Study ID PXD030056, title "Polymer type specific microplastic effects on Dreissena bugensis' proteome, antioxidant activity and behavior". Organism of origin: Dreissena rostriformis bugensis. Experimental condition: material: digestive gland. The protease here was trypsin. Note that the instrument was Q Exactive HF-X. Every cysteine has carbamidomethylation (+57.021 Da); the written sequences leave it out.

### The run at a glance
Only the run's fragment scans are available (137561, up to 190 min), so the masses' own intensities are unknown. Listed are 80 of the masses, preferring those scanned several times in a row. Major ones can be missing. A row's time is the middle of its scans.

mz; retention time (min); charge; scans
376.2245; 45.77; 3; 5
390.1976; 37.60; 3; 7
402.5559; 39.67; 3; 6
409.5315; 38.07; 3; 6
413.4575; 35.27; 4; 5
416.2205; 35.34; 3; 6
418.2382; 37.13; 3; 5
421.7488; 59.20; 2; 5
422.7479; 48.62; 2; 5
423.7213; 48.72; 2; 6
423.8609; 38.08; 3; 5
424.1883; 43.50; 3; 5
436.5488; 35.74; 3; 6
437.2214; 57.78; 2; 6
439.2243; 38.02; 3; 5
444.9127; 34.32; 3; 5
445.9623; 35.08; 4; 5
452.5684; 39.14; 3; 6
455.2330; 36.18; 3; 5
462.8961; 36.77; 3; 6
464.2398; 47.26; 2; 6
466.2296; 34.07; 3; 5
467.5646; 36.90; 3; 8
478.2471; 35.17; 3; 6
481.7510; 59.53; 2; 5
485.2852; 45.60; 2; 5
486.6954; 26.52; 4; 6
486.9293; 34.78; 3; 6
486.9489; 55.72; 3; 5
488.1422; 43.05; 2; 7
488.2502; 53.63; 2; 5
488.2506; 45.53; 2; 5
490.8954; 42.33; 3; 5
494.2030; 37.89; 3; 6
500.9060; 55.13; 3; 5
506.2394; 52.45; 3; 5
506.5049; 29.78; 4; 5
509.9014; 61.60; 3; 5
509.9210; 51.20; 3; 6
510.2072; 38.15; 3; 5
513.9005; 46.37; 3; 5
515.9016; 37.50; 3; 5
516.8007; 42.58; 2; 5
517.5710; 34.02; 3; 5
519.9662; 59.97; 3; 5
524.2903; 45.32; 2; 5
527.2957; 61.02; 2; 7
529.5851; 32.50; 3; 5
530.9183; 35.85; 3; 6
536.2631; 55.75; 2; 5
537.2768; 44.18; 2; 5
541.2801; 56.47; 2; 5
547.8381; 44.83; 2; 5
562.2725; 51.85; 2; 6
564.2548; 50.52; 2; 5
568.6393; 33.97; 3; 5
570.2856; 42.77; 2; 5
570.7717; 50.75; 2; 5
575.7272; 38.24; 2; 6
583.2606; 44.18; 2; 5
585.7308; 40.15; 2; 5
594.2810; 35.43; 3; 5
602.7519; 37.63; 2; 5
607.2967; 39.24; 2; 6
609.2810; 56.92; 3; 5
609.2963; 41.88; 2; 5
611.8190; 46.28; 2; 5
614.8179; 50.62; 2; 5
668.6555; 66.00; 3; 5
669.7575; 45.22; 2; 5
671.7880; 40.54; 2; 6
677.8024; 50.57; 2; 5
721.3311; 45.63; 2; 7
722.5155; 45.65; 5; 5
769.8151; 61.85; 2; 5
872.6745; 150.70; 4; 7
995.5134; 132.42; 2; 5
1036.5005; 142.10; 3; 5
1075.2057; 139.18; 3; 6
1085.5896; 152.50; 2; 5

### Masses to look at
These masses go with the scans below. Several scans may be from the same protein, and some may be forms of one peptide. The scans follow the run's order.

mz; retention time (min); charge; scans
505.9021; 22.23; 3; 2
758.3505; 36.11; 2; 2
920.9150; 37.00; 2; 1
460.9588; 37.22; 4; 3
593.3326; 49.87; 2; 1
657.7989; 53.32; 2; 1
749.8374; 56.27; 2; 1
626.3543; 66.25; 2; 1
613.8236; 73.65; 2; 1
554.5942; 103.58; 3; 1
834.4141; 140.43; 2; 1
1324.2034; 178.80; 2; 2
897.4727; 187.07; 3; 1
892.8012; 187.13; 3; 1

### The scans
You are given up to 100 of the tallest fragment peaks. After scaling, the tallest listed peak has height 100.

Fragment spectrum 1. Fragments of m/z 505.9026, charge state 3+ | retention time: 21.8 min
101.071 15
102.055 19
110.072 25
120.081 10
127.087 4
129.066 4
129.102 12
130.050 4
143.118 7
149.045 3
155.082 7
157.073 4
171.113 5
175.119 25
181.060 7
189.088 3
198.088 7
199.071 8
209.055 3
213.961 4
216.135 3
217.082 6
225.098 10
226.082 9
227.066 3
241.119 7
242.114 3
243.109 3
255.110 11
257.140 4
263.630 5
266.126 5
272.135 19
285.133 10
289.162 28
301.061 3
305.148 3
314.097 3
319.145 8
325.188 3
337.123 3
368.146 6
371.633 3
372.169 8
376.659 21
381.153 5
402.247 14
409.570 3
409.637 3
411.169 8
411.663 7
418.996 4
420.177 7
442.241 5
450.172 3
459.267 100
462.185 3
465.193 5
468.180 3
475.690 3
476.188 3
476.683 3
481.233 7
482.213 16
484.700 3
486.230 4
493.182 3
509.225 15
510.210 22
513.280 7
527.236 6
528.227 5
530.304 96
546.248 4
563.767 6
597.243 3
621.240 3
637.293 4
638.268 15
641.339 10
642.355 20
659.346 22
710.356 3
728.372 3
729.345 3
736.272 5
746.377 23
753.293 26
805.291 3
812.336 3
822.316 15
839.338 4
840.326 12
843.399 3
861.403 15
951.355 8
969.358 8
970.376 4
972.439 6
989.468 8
Hits:
* QNFHQDSEAGINR (prob. 99%)
Interpreted peaks: 175.12 y_1; 289.16 y_2; 402.25 y_3; 459.27 y_4; 530.30 y_5; 659.35 y_6; 746.38 y_7; 861.40 y_8; 989.47 y_9; 563.77 y_10++; 637.29 y_11++; 243.11 b_2; 527.24 b_4; 272.14 y_2-NH3; 442.24 y_4-NH3; 513.28 y_5-NH3; 257.14 y_5-NH3++; 641.34 y_6-H2O; 728.37 y_7-H2O; 729.35 y_7-NH3; 843.40 y_8-H2O; 972.44 y_9-NH3; 486.23 y_9-H2O++; 225.10 b_2-H2O; 226.08 b_2-NH3; 372.17 b_3-H2O; 509.23 b_4-H2O; 510.21 b_4-NH3; 638.27 b_5-NH3; 319.15 b_5-H2O++; 753.29 b_6-NH3; 376.66 b_6-H2O++; 839.34 b_7-H2O; 840.33 b_7-NH3; 420.18 b_7-H2O++; 969.36 b_8-NH3; 484.70 b_8-H2O++; 101.07 a_1; 129.07 int(AG); 143.12 int(GI-CO); 171.11 int(GI); 189.09 int(SE-CO); 199.07 int(SE-H2O); 217.08 int(SE); 266.13 int(HQ); 285.13 int(FH); 381.15 int(HQD); 468.18 int(HQDS); 102.06 imm(E); 110.07 imm(H); 120.08 imm(F)

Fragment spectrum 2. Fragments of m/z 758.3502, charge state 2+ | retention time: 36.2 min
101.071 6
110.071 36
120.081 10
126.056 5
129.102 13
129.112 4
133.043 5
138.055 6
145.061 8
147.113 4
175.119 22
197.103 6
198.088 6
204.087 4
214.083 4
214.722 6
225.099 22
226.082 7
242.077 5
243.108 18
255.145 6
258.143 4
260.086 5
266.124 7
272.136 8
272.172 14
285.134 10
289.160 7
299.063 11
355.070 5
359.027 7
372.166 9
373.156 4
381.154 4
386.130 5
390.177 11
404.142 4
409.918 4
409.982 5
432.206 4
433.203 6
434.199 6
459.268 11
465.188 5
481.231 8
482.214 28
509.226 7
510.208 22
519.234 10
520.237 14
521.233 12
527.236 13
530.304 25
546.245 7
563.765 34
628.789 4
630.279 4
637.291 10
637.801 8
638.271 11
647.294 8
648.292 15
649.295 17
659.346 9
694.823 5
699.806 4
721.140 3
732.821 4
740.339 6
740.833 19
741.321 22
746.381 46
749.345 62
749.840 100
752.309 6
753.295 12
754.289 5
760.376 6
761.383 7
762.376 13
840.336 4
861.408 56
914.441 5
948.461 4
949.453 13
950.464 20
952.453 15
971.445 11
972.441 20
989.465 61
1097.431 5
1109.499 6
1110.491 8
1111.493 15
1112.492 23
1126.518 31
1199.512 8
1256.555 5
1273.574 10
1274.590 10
Same neutral mass as scan 1, at another charge, but 14 min later. Recurring here: scan 1's y_4, y_5, y_6, y_7, y_8, y_9, y_10++ and y_11++.
Hits:
* QNFHQDSEAGINR (prob. 99%)
Interpreted peaks: 175.12 y_1; 289.16 y_2; 459.27 y_4; 530.30 y_5; 659.35 y_6; 746.38 y_7; 861.41 y_8; 989.47 y_9; 1126.52 y_10; 563.77 y_10++; 637.29 y_11++; 243.11 b_2; 390.18 b_3; 527.24 b_4; 272.14 y_2-NH3; 971.45 y_9-H2O; 972.44 y_9-NH3; 1109.50 y_10-NH3; 1256.56 y_11-NH3; 628.79 y_11-NH3++; 225.10 b_2-H2O; 226.08 b_2-NH3; 372.17 b_3-H2O; 373.16 b_3-NH3; 509.23 b_4-H2O; 510.21 b_4-NH3; 638.27 b_5-NH3; 752.31 b_6-H2O; 753.30 b_6-NH3; 840.34 b_7-NH3; 1097.43 b_10-NH3; 101.07 a_1; 749.35 parent-H2O++; 749.84 parent-NH3++; 266.12 int(HQ); 285.13 int(FH); 381.15 int(HQD); 110.07 imm(H); 120.08 imm(F); 129.11 imm(R)

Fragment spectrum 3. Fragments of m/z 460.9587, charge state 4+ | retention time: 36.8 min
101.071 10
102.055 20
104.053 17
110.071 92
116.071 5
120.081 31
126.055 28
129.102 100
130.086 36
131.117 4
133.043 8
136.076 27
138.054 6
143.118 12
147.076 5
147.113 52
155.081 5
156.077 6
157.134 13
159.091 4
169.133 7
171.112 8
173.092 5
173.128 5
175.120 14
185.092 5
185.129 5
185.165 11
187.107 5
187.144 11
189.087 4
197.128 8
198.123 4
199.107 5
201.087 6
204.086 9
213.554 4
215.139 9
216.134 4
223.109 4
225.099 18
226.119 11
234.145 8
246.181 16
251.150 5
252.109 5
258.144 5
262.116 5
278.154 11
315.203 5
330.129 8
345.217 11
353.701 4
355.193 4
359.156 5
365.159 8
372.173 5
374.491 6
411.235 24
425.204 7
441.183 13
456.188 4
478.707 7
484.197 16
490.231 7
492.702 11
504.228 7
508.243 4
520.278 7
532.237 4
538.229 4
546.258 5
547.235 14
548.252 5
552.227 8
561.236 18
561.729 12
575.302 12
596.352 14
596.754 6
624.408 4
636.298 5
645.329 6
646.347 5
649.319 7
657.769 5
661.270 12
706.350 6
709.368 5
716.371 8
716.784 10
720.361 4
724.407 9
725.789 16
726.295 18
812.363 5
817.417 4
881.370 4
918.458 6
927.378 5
Hits:
* HSSEEEREHAEELMK (prob. 99%)
Interpreted peaks: 147.11 y_1; 278.15 y_2; 520.28 y_4; 649.32 y_5; 720.36 y_6; 636.30 y_10++; 225.10 b_2; 492.70 b_8++; 561.24 b_9++; 374.49 b_9+++; 596.75 b_10++; 661.27 b_11++; 441.18 b_11+++; 725.79 b_12++; 484.20 b_12+++; 129.10 y_1-H2O; 130.09 y_1-NH3; 552.23 b_9-H2O++; 716.78 b_12-H2O++; 330.13 int(AEE); 372.17 int(EEL); 102.06 imm(E); 104.05 imm(M); 110.07 imm(H); 726.30 b_12++ 13C

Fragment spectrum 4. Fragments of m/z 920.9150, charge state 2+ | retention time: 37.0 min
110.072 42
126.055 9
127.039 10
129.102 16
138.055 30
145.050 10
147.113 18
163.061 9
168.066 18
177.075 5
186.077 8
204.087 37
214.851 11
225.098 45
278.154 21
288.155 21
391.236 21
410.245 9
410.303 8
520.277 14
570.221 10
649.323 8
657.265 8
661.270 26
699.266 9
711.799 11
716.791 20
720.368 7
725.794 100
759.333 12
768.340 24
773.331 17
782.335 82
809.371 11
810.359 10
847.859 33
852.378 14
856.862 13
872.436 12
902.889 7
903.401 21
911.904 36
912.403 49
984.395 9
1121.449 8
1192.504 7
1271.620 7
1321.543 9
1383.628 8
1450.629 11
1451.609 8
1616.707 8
Same neutral mass as scan 3, at another charge and at about the same time. Shared peaks include scan 3's b_2, b_11++, b_12++, y_1, y_2, y_4, y_5 and y_6.
Hits:
* HSSEEEREHAEELMK (prob. 90%)
Interpreted peaks: 147.11 y_1; 278.15 y_2; 391.24 y_3; 520.28 y_4; 649.32 y_5; 720.37 y_6; 1271.62 y_10; 1616.71 y_13; 852.38 y_14++; 225.10 b_2; 570.22 b_5; 699.27 b_6; 984.40 b_8; 1121.45 b_9; 1192.50 b_10; 1321.54 b_11; 661.27 b_11++; 725.79 b_12++; 782.34 b_13++; 847.86 b_14++; 129.10 y_1-H2O; 1383.63 y_11-NH3; 716.79 b_12-H2O++; 773.33 b_13-H2O++; 911.90 parent-H2O++; 912.40 parent-NH3++; 110.07 imm(H)

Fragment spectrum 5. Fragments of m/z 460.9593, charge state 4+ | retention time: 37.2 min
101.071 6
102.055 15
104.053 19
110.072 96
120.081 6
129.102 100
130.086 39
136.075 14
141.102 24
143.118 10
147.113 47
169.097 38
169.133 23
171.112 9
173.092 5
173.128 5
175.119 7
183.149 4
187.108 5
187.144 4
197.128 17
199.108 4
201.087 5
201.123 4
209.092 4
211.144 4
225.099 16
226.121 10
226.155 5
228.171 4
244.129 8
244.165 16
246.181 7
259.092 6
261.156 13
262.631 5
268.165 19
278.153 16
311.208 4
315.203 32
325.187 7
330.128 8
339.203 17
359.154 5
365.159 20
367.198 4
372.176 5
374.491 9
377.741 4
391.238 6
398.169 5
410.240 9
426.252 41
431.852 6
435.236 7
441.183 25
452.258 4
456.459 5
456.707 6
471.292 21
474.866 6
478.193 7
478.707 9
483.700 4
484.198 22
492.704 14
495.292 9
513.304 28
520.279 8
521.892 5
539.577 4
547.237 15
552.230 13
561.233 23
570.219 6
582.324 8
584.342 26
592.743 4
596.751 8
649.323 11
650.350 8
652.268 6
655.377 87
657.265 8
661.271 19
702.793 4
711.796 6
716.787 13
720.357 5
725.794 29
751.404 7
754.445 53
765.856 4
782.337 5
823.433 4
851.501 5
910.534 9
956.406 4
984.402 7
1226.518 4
The same precursor as scan 3 and at about the same time. Shared peaks include scan 3's b_11+++, b_12++, b_12+++, y_1, y_2, y_4, y_5 and y_6.
Hits:
* HSSEEEREHAEELMK (prob. 99%)
Interpreted peaks: 147.11 y_1; 278.15 y_2; 391.24 y_3; 520.28 y_4; 649.32 y_5; 720.36 y_6; 539.58 y_13+++; 225.10 b_2; 570.22 b_5; 984.40 b_8; 492.70 b_8++; 561.23 b_9++; 374.49 b_9+++; 596.75 b_10++; 398.17 b_10+++; 661.27 b_11++; 441.18 b_11+++; 725.79 b_12++; 484.20 b_12+++; 782.34 b_13++; 521.89 b_13+++; 129.10 y_1-H2O; 130.09 y_1-NH3; 483.70 b_8-H2O++; 552.23 b_9-H2O++; 652.27 b_11-H2O++; 716.79 b_12-H2O++; 956.41 a_8; 456.46 parent-H2O++++; 456.71 parent-NH3++++; 330.13 int(AEE); 372.18 int(EEL); 102.06 imm(E); 104.05 imm(M); 110.07 imm(H)

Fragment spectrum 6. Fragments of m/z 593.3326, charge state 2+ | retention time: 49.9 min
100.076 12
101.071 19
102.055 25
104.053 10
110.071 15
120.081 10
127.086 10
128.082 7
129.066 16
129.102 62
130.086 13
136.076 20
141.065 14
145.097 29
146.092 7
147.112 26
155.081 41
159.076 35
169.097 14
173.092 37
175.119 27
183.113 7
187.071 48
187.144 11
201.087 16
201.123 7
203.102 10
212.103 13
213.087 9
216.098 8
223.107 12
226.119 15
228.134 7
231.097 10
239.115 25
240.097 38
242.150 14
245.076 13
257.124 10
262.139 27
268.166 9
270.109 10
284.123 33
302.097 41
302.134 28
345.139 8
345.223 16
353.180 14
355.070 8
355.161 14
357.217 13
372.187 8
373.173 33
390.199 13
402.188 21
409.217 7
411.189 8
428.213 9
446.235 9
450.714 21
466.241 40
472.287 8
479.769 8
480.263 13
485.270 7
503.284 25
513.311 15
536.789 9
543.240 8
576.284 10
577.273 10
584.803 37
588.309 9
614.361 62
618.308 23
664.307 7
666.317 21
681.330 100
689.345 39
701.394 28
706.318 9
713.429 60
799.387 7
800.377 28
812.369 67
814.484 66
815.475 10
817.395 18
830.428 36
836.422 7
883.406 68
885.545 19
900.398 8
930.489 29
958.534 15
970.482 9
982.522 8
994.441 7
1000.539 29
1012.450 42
Hits:
* INKELQDLGR (prob. 90%)
Interpreted peaks: 175.12 y_1; 345.22 y_3; 588.31 y_5; 701.39 y_6; 830.43 y_7; 958.53 y_8; 479.77 y_8++; 536.79 y_9++; 228.13 b_2; 485.27 b_4; 101.07 imm(Q); 102.06 imm(E)

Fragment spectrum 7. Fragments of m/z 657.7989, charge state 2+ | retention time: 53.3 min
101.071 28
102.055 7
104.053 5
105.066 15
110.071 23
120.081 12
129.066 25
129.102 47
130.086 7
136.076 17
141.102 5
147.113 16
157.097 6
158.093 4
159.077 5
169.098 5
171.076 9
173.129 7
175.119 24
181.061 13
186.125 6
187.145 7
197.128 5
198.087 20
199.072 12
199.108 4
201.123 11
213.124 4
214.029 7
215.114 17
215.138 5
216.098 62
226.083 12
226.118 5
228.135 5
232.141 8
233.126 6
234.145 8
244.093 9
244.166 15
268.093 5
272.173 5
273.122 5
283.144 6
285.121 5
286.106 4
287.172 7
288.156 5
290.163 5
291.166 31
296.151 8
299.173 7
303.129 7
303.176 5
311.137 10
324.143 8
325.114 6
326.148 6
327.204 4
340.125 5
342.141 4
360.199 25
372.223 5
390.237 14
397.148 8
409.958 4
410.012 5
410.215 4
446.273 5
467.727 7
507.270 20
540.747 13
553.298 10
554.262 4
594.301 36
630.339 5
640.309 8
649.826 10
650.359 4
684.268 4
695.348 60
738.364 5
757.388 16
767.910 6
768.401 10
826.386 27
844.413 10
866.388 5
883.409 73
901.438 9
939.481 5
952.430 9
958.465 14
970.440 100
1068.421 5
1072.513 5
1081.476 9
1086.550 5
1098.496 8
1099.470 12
Hits: unidentified
Some peaks fit a peptide that may have been co-isolated: ENNGGSGFYVGSK [z=2] - 147.11 y_1; 234.15 y_2; 244.09 b_2; 291.17 y_3; 390.24 y_4; 553.30 y_5; 757.39 y_7; 901.44 y_9; 958.47 y_10; 1072.51 y_11

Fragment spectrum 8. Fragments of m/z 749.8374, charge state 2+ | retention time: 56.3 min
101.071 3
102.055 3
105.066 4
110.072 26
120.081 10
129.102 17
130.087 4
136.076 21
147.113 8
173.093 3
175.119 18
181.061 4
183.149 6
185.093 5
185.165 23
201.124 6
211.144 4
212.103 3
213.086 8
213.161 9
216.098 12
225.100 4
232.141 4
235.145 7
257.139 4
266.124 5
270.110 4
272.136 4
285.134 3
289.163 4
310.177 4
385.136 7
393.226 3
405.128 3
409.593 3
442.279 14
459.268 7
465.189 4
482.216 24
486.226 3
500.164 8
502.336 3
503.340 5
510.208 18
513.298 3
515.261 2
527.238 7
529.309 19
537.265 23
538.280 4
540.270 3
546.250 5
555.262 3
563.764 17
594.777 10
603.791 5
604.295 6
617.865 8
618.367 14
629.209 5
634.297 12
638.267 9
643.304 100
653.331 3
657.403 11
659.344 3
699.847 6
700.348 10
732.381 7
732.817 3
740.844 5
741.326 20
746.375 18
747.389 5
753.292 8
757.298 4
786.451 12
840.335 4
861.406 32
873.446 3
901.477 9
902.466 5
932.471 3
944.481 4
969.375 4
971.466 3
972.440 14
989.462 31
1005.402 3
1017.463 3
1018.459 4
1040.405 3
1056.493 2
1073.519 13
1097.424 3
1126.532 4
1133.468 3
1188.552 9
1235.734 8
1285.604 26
Compared with scan 2, the neutral mass is about 17.03 Da lighter. Shared peaks include that scan's y_2, y_4, y_6, y_7, y_8, y_9, y_10 and y_10++. Shifted by that mass: that scan's b_4 to 510.21.
Hits:
* (pyro)-QNFHQDSEAGINR (prob. 99%)
Interpreted peaks: 175.12 y_1; 289.16 y_2; 459.27 y_4; 659.34 y_6; 746.38 y_7; 861.41 y_8; 989.46 y_9; 1126.53 y_10; 563.76 y_10++; 510.21 b_4; 638.27 b_5; 753.29 b_6; 840.34 b_7; 969.38 b_8; 1040.41 b_9; 1097.42 b_10; 272.14 y_2-NH3; 971.47 y_9-H2O; 972.44 y_9-NH3; 486.23 y_9-H2O++; 482.22 a_4; 741.33 parent-NH3++; 527.24 int(NFHQ); 101.07 imm(Q); 102.06 imm(E); 110.07 imm(H); 120.08 imm(F)
Apparently also in the isolation window: VLPDGDDEKSPIGR [z=2] - 213.16 b_2; 232.14 y_2; 442.28 y_4; 529.31 y_5; 657.40 y_6; 786.45 y_7; 901.48 y_8; 1073.52 y_10; 1188.55 y_11; 1285.60 y_12

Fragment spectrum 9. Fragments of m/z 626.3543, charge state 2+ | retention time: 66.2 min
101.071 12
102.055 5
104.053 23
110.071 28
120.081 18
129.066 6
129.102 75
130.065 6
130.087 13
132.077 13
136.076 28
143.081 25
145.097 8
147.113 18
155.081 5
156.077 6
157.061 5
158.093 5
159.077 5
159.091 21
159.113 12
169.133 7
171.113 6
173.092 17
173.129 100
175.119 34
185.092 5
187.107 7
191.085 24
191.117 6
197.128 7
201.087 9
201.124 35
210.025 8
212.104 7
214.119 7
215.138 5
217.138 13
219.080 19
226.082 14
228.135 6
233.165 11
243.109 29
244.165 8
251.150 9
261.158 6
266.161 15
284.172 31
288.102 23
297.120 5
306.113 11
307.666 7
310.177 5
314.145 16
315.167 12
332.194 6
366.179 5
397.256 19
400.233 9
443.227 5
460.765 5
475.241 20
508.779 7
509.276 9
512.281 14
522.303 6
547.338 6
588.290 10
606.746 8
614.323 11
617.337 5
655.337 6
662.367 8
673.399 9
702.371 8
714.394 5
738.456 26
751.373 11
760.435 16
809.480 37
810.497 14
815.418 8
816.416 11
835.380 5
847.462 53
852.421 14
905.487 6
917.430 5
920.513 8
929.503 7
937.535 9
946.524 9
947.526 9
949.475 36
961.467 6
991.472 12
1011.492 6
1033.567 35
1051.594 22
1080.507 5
Hits:
* TVNQALLDLHK (prob. 99%)
Interpreted peaks: 147.11 y_1; 284.17 y_2; 397.26 y_3; 512.28 y_4; 738.46 y_6; 809.48 y_7; 937.54 y_8; 1051.59 y_9; 201.12 b_2; 315.17 b_3; 443.23 b_4; 129.10 y_1-H2O; 130.09 y_1-NH3; 266.16 y_2-H2O; 920.51 y_8-NH3; 460.77 y_8-NH3++; 1033.57 y_9-H2O; 173.13 a_2; 314.15 int(NQA); 366.18 int(DLH); 101.07 imm(Q); 110.07 imm(H)

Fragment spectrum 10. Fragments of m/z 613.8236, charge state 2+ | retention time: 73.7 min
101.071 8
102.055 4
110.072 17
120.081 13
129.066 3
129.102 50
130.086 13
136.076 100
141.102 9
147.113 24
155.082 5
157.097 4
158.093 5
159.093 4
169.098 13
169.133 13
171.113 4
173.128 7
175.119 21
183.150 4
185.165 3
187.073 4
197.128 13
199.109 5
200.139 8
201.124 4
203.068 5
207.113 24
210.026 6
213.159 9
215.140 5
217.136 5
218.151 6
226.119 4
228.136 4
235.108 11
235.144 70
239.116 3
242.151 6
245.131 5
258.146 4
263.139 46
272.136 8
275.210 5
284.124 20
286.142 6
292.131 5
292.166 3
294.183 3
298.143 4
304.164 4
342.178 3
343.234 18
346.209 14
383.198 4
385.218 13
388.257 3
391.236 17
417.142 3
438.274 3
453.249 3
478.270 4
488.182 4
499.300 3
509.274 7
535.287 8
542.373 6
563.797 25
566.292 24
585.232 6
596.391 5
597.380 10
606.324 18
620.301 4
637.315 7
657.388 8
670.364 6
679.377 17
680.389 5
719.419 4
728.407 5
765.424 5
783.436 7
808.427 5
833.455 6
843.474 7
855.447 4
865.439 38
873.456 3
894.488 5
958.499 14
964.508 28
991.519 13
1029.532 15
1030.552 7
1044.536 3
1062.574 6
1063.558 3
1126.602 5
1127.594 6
Hits:
* VYVGEIGYGAAK (prob. 99%)
Interpreted peaks: 147.11 y_1; 218.15 y_2; 346.21 y_4; 509.27 y_5; 566.29 y_6; 679.38 y_7; 808.43 y_8; 865.44 y_9; 964.51 y_10; 263.14 b_2; 129.10 y_1-H2O; 130.09 y_1-NH3; 200.14 y_2-H2O; 201.12 y_2-NH3; 245.13 b_2-H2O; 235.14 a_2; 286.14 int(VGE); 292.13 int(YGA); 102.06 imm(E); 136.08 imm(Y)

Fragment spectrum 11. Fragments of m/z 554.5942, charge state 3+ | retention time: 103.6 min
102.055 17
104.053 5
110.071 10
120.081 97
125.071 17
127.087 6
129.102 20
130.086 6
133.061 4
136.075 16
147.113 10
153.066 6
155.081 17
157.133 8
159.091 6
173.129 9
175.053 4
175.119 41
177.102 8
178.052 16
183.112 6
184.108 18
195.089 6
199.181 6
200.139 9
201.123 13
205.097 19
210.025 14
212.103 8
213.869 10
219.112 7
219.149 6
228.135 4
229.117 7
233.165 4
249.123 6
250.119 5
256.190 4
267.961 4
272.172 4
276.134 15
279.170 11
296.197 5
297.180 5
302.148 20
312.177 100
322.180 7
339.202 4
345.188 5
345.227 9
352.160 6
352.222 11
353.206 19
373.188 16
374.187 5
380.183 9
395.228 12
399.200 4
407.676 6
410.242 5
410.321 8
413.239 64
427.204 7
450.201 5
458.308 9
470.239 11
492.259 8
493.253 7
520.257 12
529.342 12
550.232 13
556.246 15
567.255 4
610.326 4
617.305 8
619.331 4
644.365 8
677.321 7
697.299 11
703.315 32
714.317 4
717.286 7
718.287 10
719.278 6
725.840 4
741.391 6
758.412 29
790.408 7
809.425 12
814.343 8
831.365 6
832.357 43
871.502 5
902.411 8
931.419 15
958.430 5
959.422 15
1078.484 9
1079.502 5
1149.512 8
Hits:
* NPPGFAFVEFEDHR (prob. 99%)
Interpreted peaks: 175.12 y_1; 312.18 y_2; 427.20 y_3; 556.25 y_4; 703.32 y_5; 352.16 y_5++; 832.36 y_6; 931.42 y_7; 1078.48 y_8; 725.84 y_12++; 212.10 b_2; 814.34 y_6-H2O; 407.68 y_6-H2O++; 567.26 b_6-NH3; 714.32 b_7-NH3; 184.11 a_2; 276.13 int(GFA); 302.15 int(PGF); 373.19 int(PGFA); 399.20 int(PPGF); 470.24 int(PPGFA); 520.26 int(PGFAF); 617.31 int(PPGFAF); 102.06 imm(E); 110.07 imm(H); 120.08 imm(F)

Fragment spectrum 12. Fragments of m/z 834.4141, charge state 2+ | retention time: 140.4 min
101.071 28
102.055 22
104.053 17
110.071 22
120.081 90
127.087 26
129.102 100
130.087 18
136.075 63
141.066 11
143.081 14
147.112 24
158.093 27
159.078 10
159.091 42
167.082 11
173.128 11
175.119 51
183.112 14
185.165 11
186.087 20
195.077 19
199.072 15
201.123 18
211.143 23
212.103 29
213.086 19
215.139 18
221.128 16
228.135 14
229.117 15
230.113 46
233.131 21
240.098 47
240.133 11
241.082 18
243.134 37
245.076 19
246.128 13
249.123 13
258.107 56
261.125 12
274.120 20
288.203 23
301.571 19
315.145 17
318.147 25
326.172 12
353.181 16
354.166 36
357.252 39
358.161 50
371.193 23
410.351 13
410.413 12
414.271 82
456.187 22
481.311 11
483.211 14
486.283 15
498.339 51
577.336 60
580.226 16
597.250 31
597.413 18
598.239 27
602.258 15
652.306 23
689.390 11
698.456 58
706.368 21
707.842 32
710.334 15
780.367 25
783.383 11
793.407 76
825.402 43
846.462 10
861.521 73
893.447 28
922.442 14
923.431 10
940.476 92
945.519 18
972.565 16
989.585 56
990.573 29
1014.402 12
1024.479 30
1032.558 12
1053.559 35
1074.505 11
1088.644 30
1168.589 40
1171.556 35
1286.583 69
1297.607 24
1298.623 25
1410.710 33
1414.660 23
Hits:
* QELEDLFSEYGPLK (prob. 99%)
Interpreted peaks: 147.11 y_1; 357.25 y_3; 414.27 y_4; 577.34 y_5; 706.37 y_6; 793.41 y_7; 940.48 y_8; 1053.56 y_9; 1168.59 y_10; 1410.71 y_12; 258.11 b_2; 371.19 b_3; 129.10 y_1-H2O; 130.09 y_1-NH3; 240.10 b_2-H2O; 241.08 b_2-NH3; 353.18 b_3-H2O; 354.17 b_3-NH3; 483.21 b_4-NH3; 597.25 b_5-H2O; 598.24 b_5-NH3; 710.33 b_6-H2O; 101.07 a_1; 230.11 a_2; 825.40 parent-H2O++; 358.16 int(LED); 102.06 imm(E); 120.08 imm(F); 136.08 imm(Y)

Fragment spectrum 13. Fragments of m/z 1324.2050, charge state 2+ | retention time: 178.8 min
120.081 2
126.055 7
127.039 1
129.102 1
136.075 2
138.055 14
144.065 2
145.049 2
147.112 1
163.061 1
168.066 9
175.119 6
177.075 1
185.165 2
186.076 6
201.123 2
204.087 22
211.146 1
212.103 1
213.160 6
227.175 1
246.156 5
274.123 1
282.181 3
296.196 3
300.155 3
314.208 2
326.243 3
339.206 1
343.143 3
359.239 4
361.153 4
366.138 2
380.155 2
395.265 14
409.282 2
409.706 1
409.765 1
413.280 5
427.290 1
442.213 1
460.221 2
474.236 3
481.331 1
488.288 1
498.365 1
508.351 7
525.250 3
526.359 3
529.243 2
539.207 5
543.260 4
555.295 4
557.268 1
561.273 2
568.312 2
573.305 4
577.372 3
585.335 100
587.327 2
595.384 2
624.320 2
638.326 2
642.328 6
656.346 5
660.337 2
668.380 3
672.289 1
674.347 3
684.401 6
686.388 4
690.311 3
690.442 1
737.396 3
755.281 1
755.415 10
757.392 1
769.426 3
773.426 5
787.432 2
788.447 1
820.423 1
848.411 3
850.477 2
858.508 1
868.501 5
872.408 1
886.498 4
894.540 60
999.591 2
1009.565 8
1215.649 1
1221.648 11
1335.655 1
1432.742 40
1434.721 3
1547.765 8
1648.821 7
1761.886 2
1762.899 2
Hits:
* VLLSICSLLTDPNPDDPLVPEIAR (prob. 99%)
Interpreted peaks: 175.12 y_1; 246.16 y_2; 359.24 y_3; 488.29 y_4; 585.34 y_5; 684.40 y_6; 894.54 y_8; 1009.57 y_9; 1221.65 y_11; 1432.74 y_13; 1547.77 y_14; 1648.82 y_15; 1761.89 y_16; 213.16 b_2; 326.24 b_3; 413.28 b_4; 526.36 b_5; 686.39 b_6; 773.43 b_7; 886.50 b_8; 999.59 b_9; 1215.65 b_11; 568.31 y_5-NH3; 395.27 b_4-H2O; 508.35 b_5-H2O; 668.38 b_6-H2O; 755.42 b_7-H2O; 868.50 b_8-H2O; 185.17 a_2; 498.37 a_5; 858.51 a_8; 201.12 int(LS); 211.15 int(PL); 212.10 int(PN); 227.18 int(LL); 274.12 int(IC); 296.20 int(LLS-H2O); 314.21 int(LLS); 343.14 int(SIC-H2O); 361.15 int(SIC); 427.29 int(LLSI); 474.24 int(LSIC); 539.21 int(PNPDD); 1762.90 y_16 13C

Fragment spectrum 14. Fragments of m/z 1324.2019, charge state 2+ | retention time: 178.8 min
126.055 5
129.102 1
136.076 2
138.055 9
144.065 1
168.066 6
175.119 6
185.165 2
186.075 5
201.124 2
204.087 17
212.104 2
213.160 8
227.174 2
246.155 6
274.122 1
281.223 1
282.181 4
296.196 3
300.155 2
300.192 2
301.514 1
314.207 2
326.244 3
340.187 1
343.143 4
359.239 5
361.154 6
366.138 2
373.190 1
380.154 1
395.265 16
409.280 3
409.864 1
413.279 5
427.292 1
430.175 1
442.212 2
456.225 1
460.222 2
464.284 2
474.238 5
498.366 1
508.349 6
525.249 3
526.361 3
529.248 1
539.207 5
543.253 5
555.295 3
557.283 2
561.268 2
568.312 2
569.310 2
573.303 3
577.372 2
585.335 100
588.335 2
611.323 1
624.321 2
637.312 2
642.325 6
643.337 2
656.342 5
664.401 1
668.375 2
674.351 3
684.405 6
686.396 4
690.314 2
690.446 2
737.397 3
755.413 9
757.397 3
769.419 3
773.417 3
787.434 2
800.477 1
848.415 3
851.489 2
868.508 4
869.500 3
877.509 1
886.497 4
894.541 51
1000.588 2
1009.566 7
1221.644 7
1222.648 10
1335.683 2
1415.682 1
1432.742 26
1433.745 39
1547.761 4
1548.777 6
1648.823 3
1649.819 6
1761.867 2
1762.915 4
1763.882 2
Same precursor as scan 13 and at about the same time. Shared peaks include scan 13's y_5, y_6, y_8, y_9, y_11, y_13, y_14 and y_15.
Hits:
* VLLSICSLLTDPNPDDPLVPEIAR (prob. 99%)
Interpreted peaks: 175.12 y_1; 246.16 y_2; 359.24 y_3; 585.34 y_5; 684.41 y_6; 894.54 y_8; 1009.57 y_9; 1221.64 y_11; 1335.68 y_12; 1432.74 y_13; 1547.76 y_14; 1648.82 y_15; 213.16 b_2; 326.24 b_3; 413.28 b_4; 526.36 b_5; 686.40 b_6; 773.42 b_7; 886.50 b_8; 568.31 y_5-NH3; 877.51 y_8-NH3; 395.27 b_4-H2O; 508.35 b_5-H2O; 668.38 b_6-H2O; 755.41 b_7-H2O; 868.51 b_8-H2O; 185.17 a_2; 498.37 a_5; 201.12 int(LS); 212.10 int(PN); 227.17 int(LL); 274.12 int(IC); 296.20 int(LLS-H2O); 314.21 int(LLS); 340.19 int(PEI); 343.14 int(SIC-H2O); 361.15 int(SIC); 427.29 int(LLSI); 474.24 int(LSIC); 539.21 int(PNPDD); 1222.65 y_11 13C; 1433.75 y_13 13C; 1548.78 y_14 13C

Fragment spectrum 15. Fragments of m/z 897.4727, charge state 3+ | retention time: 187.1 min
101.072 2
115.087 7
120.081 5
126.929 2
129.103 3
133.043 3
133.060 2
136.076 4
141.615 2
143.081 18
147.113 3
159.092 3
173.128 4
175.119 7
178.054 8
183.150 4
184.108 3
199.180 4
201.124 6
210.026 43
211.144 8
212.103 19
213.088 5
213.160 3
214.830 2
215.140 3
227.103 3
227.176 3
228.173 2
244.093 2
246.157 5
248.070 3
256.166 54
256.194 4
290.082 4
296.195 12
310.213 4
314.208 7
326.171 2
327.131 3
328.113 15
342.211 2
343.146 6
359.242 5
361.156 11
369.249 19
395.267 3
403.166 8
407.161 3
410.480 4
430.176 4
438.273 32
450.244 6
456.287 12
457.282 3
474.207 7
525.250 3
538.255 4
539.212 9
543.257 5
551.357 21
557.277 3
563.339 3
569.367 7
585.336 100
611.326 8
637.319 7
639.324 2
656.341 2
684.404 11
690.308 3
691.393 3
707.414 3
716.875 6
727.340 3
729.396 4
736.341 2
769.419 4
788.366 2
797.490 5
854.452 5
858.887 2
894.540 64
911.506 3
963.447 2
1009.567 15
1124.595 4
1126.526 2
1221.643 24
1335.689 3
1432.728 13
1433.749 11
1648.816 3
Relative to scan 13, this peptide measures about 43.00 Da heavier. The peaks in common include scan 13's y_2, y_3, y_5, y_6, y_8, y_9, y_11 and y_15. Moved by the same mass: scan 13's b_2 to 256.17, b_3 to 369.25, b_4 to 456.29, b_5 to 569.37, b_6 to 729.40.
Hits:
* (carb)-VLLSICSLLTDPNPDDPLVPEIAR (prob. 90%)
Interpreted peaks: 175.12 y_1; 246.16 y_2; 359.24 y_3; 585.34 y_5; 684.40 y_6; 797.49 y_7; 894.54 y_8; 1009.57 y_9; 1124.60 y_10; 1221.64 y_11; 611.33 y_11++; 1335.69 y_12; 716.88 y_13++; 1648.82 y_15; 143.08 b_1; 256.17 b_2; 369.25 b_3; 456.29 b_4; 569.37 b_5; 729.40 b_6; 342.21 y_3-NH3; 438.27 b_4-H2O; 551.36 b_5-H2O; 911.51 b_8-H2O; 115.09 a_1; 228.17 a_2; 173.13 int(LS-CO); 183.15 int(PL-CO); 184.11 int(PN-CO); 199.18 int(LL-CO); 201.12 int(LS); 211.14 int(PL); 212.10 int(PN); 213.09 int(DP); 213.16 int(LV); 215.14 int(LT); 227.10 int(PE); 227.18 int(LL); 248.07 int(CS); 296.20 int(LLS-H2O); 310.21 int(PLV); 314.21 int(LLS); 326.17 int(DPL); 327.13 int(DPN); 328.11 int(PDD); 343.15 int(SIC-H2O); 361.16 int(SIC); 539.21 int(PNPDD); 637.32 int(PDDPLV); 133.04 imm(C(cam))

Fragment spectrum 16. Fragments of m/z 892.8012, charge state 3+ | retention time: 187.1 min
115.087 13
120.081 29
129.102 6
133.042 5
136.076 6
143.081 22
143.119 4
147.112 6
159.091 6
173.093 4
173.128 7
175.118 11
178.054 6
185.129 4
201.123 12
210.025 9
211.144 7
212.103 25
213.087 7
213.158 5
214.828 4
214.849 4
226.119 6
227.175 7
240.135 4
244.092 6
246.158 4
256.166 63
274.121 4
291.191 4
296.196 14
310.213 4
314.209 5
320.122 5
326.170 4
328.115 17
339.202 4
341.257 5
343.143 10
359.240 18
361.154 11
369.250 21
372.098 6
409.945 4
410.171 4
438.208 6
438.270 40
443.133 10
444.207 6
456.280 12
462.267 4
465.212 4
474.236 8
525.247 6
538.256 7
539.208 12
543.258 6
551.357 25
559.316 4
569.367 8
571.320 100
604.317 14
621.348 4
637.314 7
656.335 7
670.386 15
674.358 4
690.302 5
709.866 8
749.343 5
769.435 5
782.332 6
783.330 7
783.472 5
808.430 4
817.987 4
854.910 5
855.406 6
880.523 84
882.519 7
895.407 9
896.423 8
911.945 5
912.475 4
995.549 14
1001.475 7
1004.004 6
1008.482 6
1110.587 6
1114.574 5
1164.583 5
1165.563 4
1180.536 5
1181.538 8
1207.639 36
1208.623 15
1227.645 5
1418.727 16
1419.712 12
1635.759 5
Hits:
* (carb)-VLLSICSLLTDPNPDDPLVPDIAR (prob. 90%)
Interpreted peaks: 175.12 y_1; 246.16 y_2; 359.24 y_3; 571.32 y_5; 670.39 y_6; 783.47 y_7; 880.52 y_8; 995.55 y_9; 1110.59 y_10; 1207.64 y_11; 604.32 y_11++; 1418.73 y_13; 709.87 y_13++; 143.08 b_1; 256.17 b_2; 369.25 b_3; 456.28 b_4; 569.37 b_5; 438.27 b_4-H2O; 551.36 b_5-H2O; 115.09 a_1; 341.26 a_3; 173.13 int(LS-CO); 185.13 int(IA); 201.12 int(LS); 211.14 int(PL); 212.10 int(PN); 213.09 int(DP); 213.16 int(LV); 227.18 int(LL); 274.12 int(IC); 296.20 int(LLS-H2O); 310.21 int(PLV); 314.21 int(LLS); 326.17 int(DPL); 328.12 int(PDD); 343.14 int(SIC-H2O); 361.15 int(SIC); 474.24 int(LSIC); 539.21 int(PNPDD); 133.04 imm(C(cam))

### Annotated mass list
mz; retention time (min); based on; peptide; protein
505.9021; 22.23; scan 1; QNFHQDSEAGINR; Ferritin (A0A9D4RTK9)
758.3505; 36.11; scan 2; QNFHQDSEAGINR; Ferritin (A0A9D4RTK9)
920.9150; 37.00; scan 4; HSSEEEREHAEELMK; Ferritin (A0A9D4RTK9)
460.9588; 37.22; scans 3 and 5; HSSEEEREHAEELMK; Ferritin (A0A9D4RTK9)
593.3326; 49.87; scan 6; INKELQDLGR; E2 ubiquitin-conjugating enzyme (A0A9D4M7F2)
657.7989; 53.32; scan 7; unassigned; -
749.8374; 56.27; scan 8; (pyro)-QNFHQDSEAGINR; Ferritin (A0A9D4RTK9)
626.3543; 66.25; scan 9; TVNQALLDLHK; Ferritin (A0A9D4RTK9)
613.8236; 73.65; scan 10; VYVGEIGYGAAK; RRM domain-containing protein (A0A9D4MZI5)
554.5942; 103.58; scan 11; NPPGFAFVEFEDHR; RRM domain-containing protein (A0A9D4MZI5)
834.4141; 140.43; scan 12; QELEDLFSEYGPLK; RRM domain-containing protein (A0A9D4MZI5)
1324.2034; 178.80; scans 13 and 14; VLLSICSLLTDPNPDDPLVPEIAR; E2 ubiquitin-conjugating enzyme (A0A9D4M7F2)
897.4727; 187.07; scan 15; (carb)-VLLSICSLLTDPNPDDPLVPEIAR; E2 ubiquitin-conjugating enzyme (A0A9D4M7F2)
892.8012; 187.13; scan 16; (carb)-VLLSICSLLTDPNPDDPLVPDIAR; a variant or close relative of E2 ubiquitin-conjugating enzyme (A0A9D4M7F2)

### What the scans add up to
- Scans 1, 2, 3, 4, 5, 8 and 9: 3 peptides of Ferritin (DPMN_005114, A0A9D4RTK9, Dreissena polymorpha). These scans cover residues 8-20, 55-69 and 107-117 of its 174 residues.
- Scans 6, 13, 14, 15 and 16: 3 peptides of E2 ubiquitin-conjugating enzyme (DPMN_034329, A0A9D4M7F2, Dreissena polymorpha) or of its close relatives.
- Scans 10, 11 and 12: 3 peptides of RRM domain-containing protein (DPMN_008542, A0A9D4MZI5, Dreissena polymorpha). These scans cover residues 13-38 and 45-58 of its 70 residues.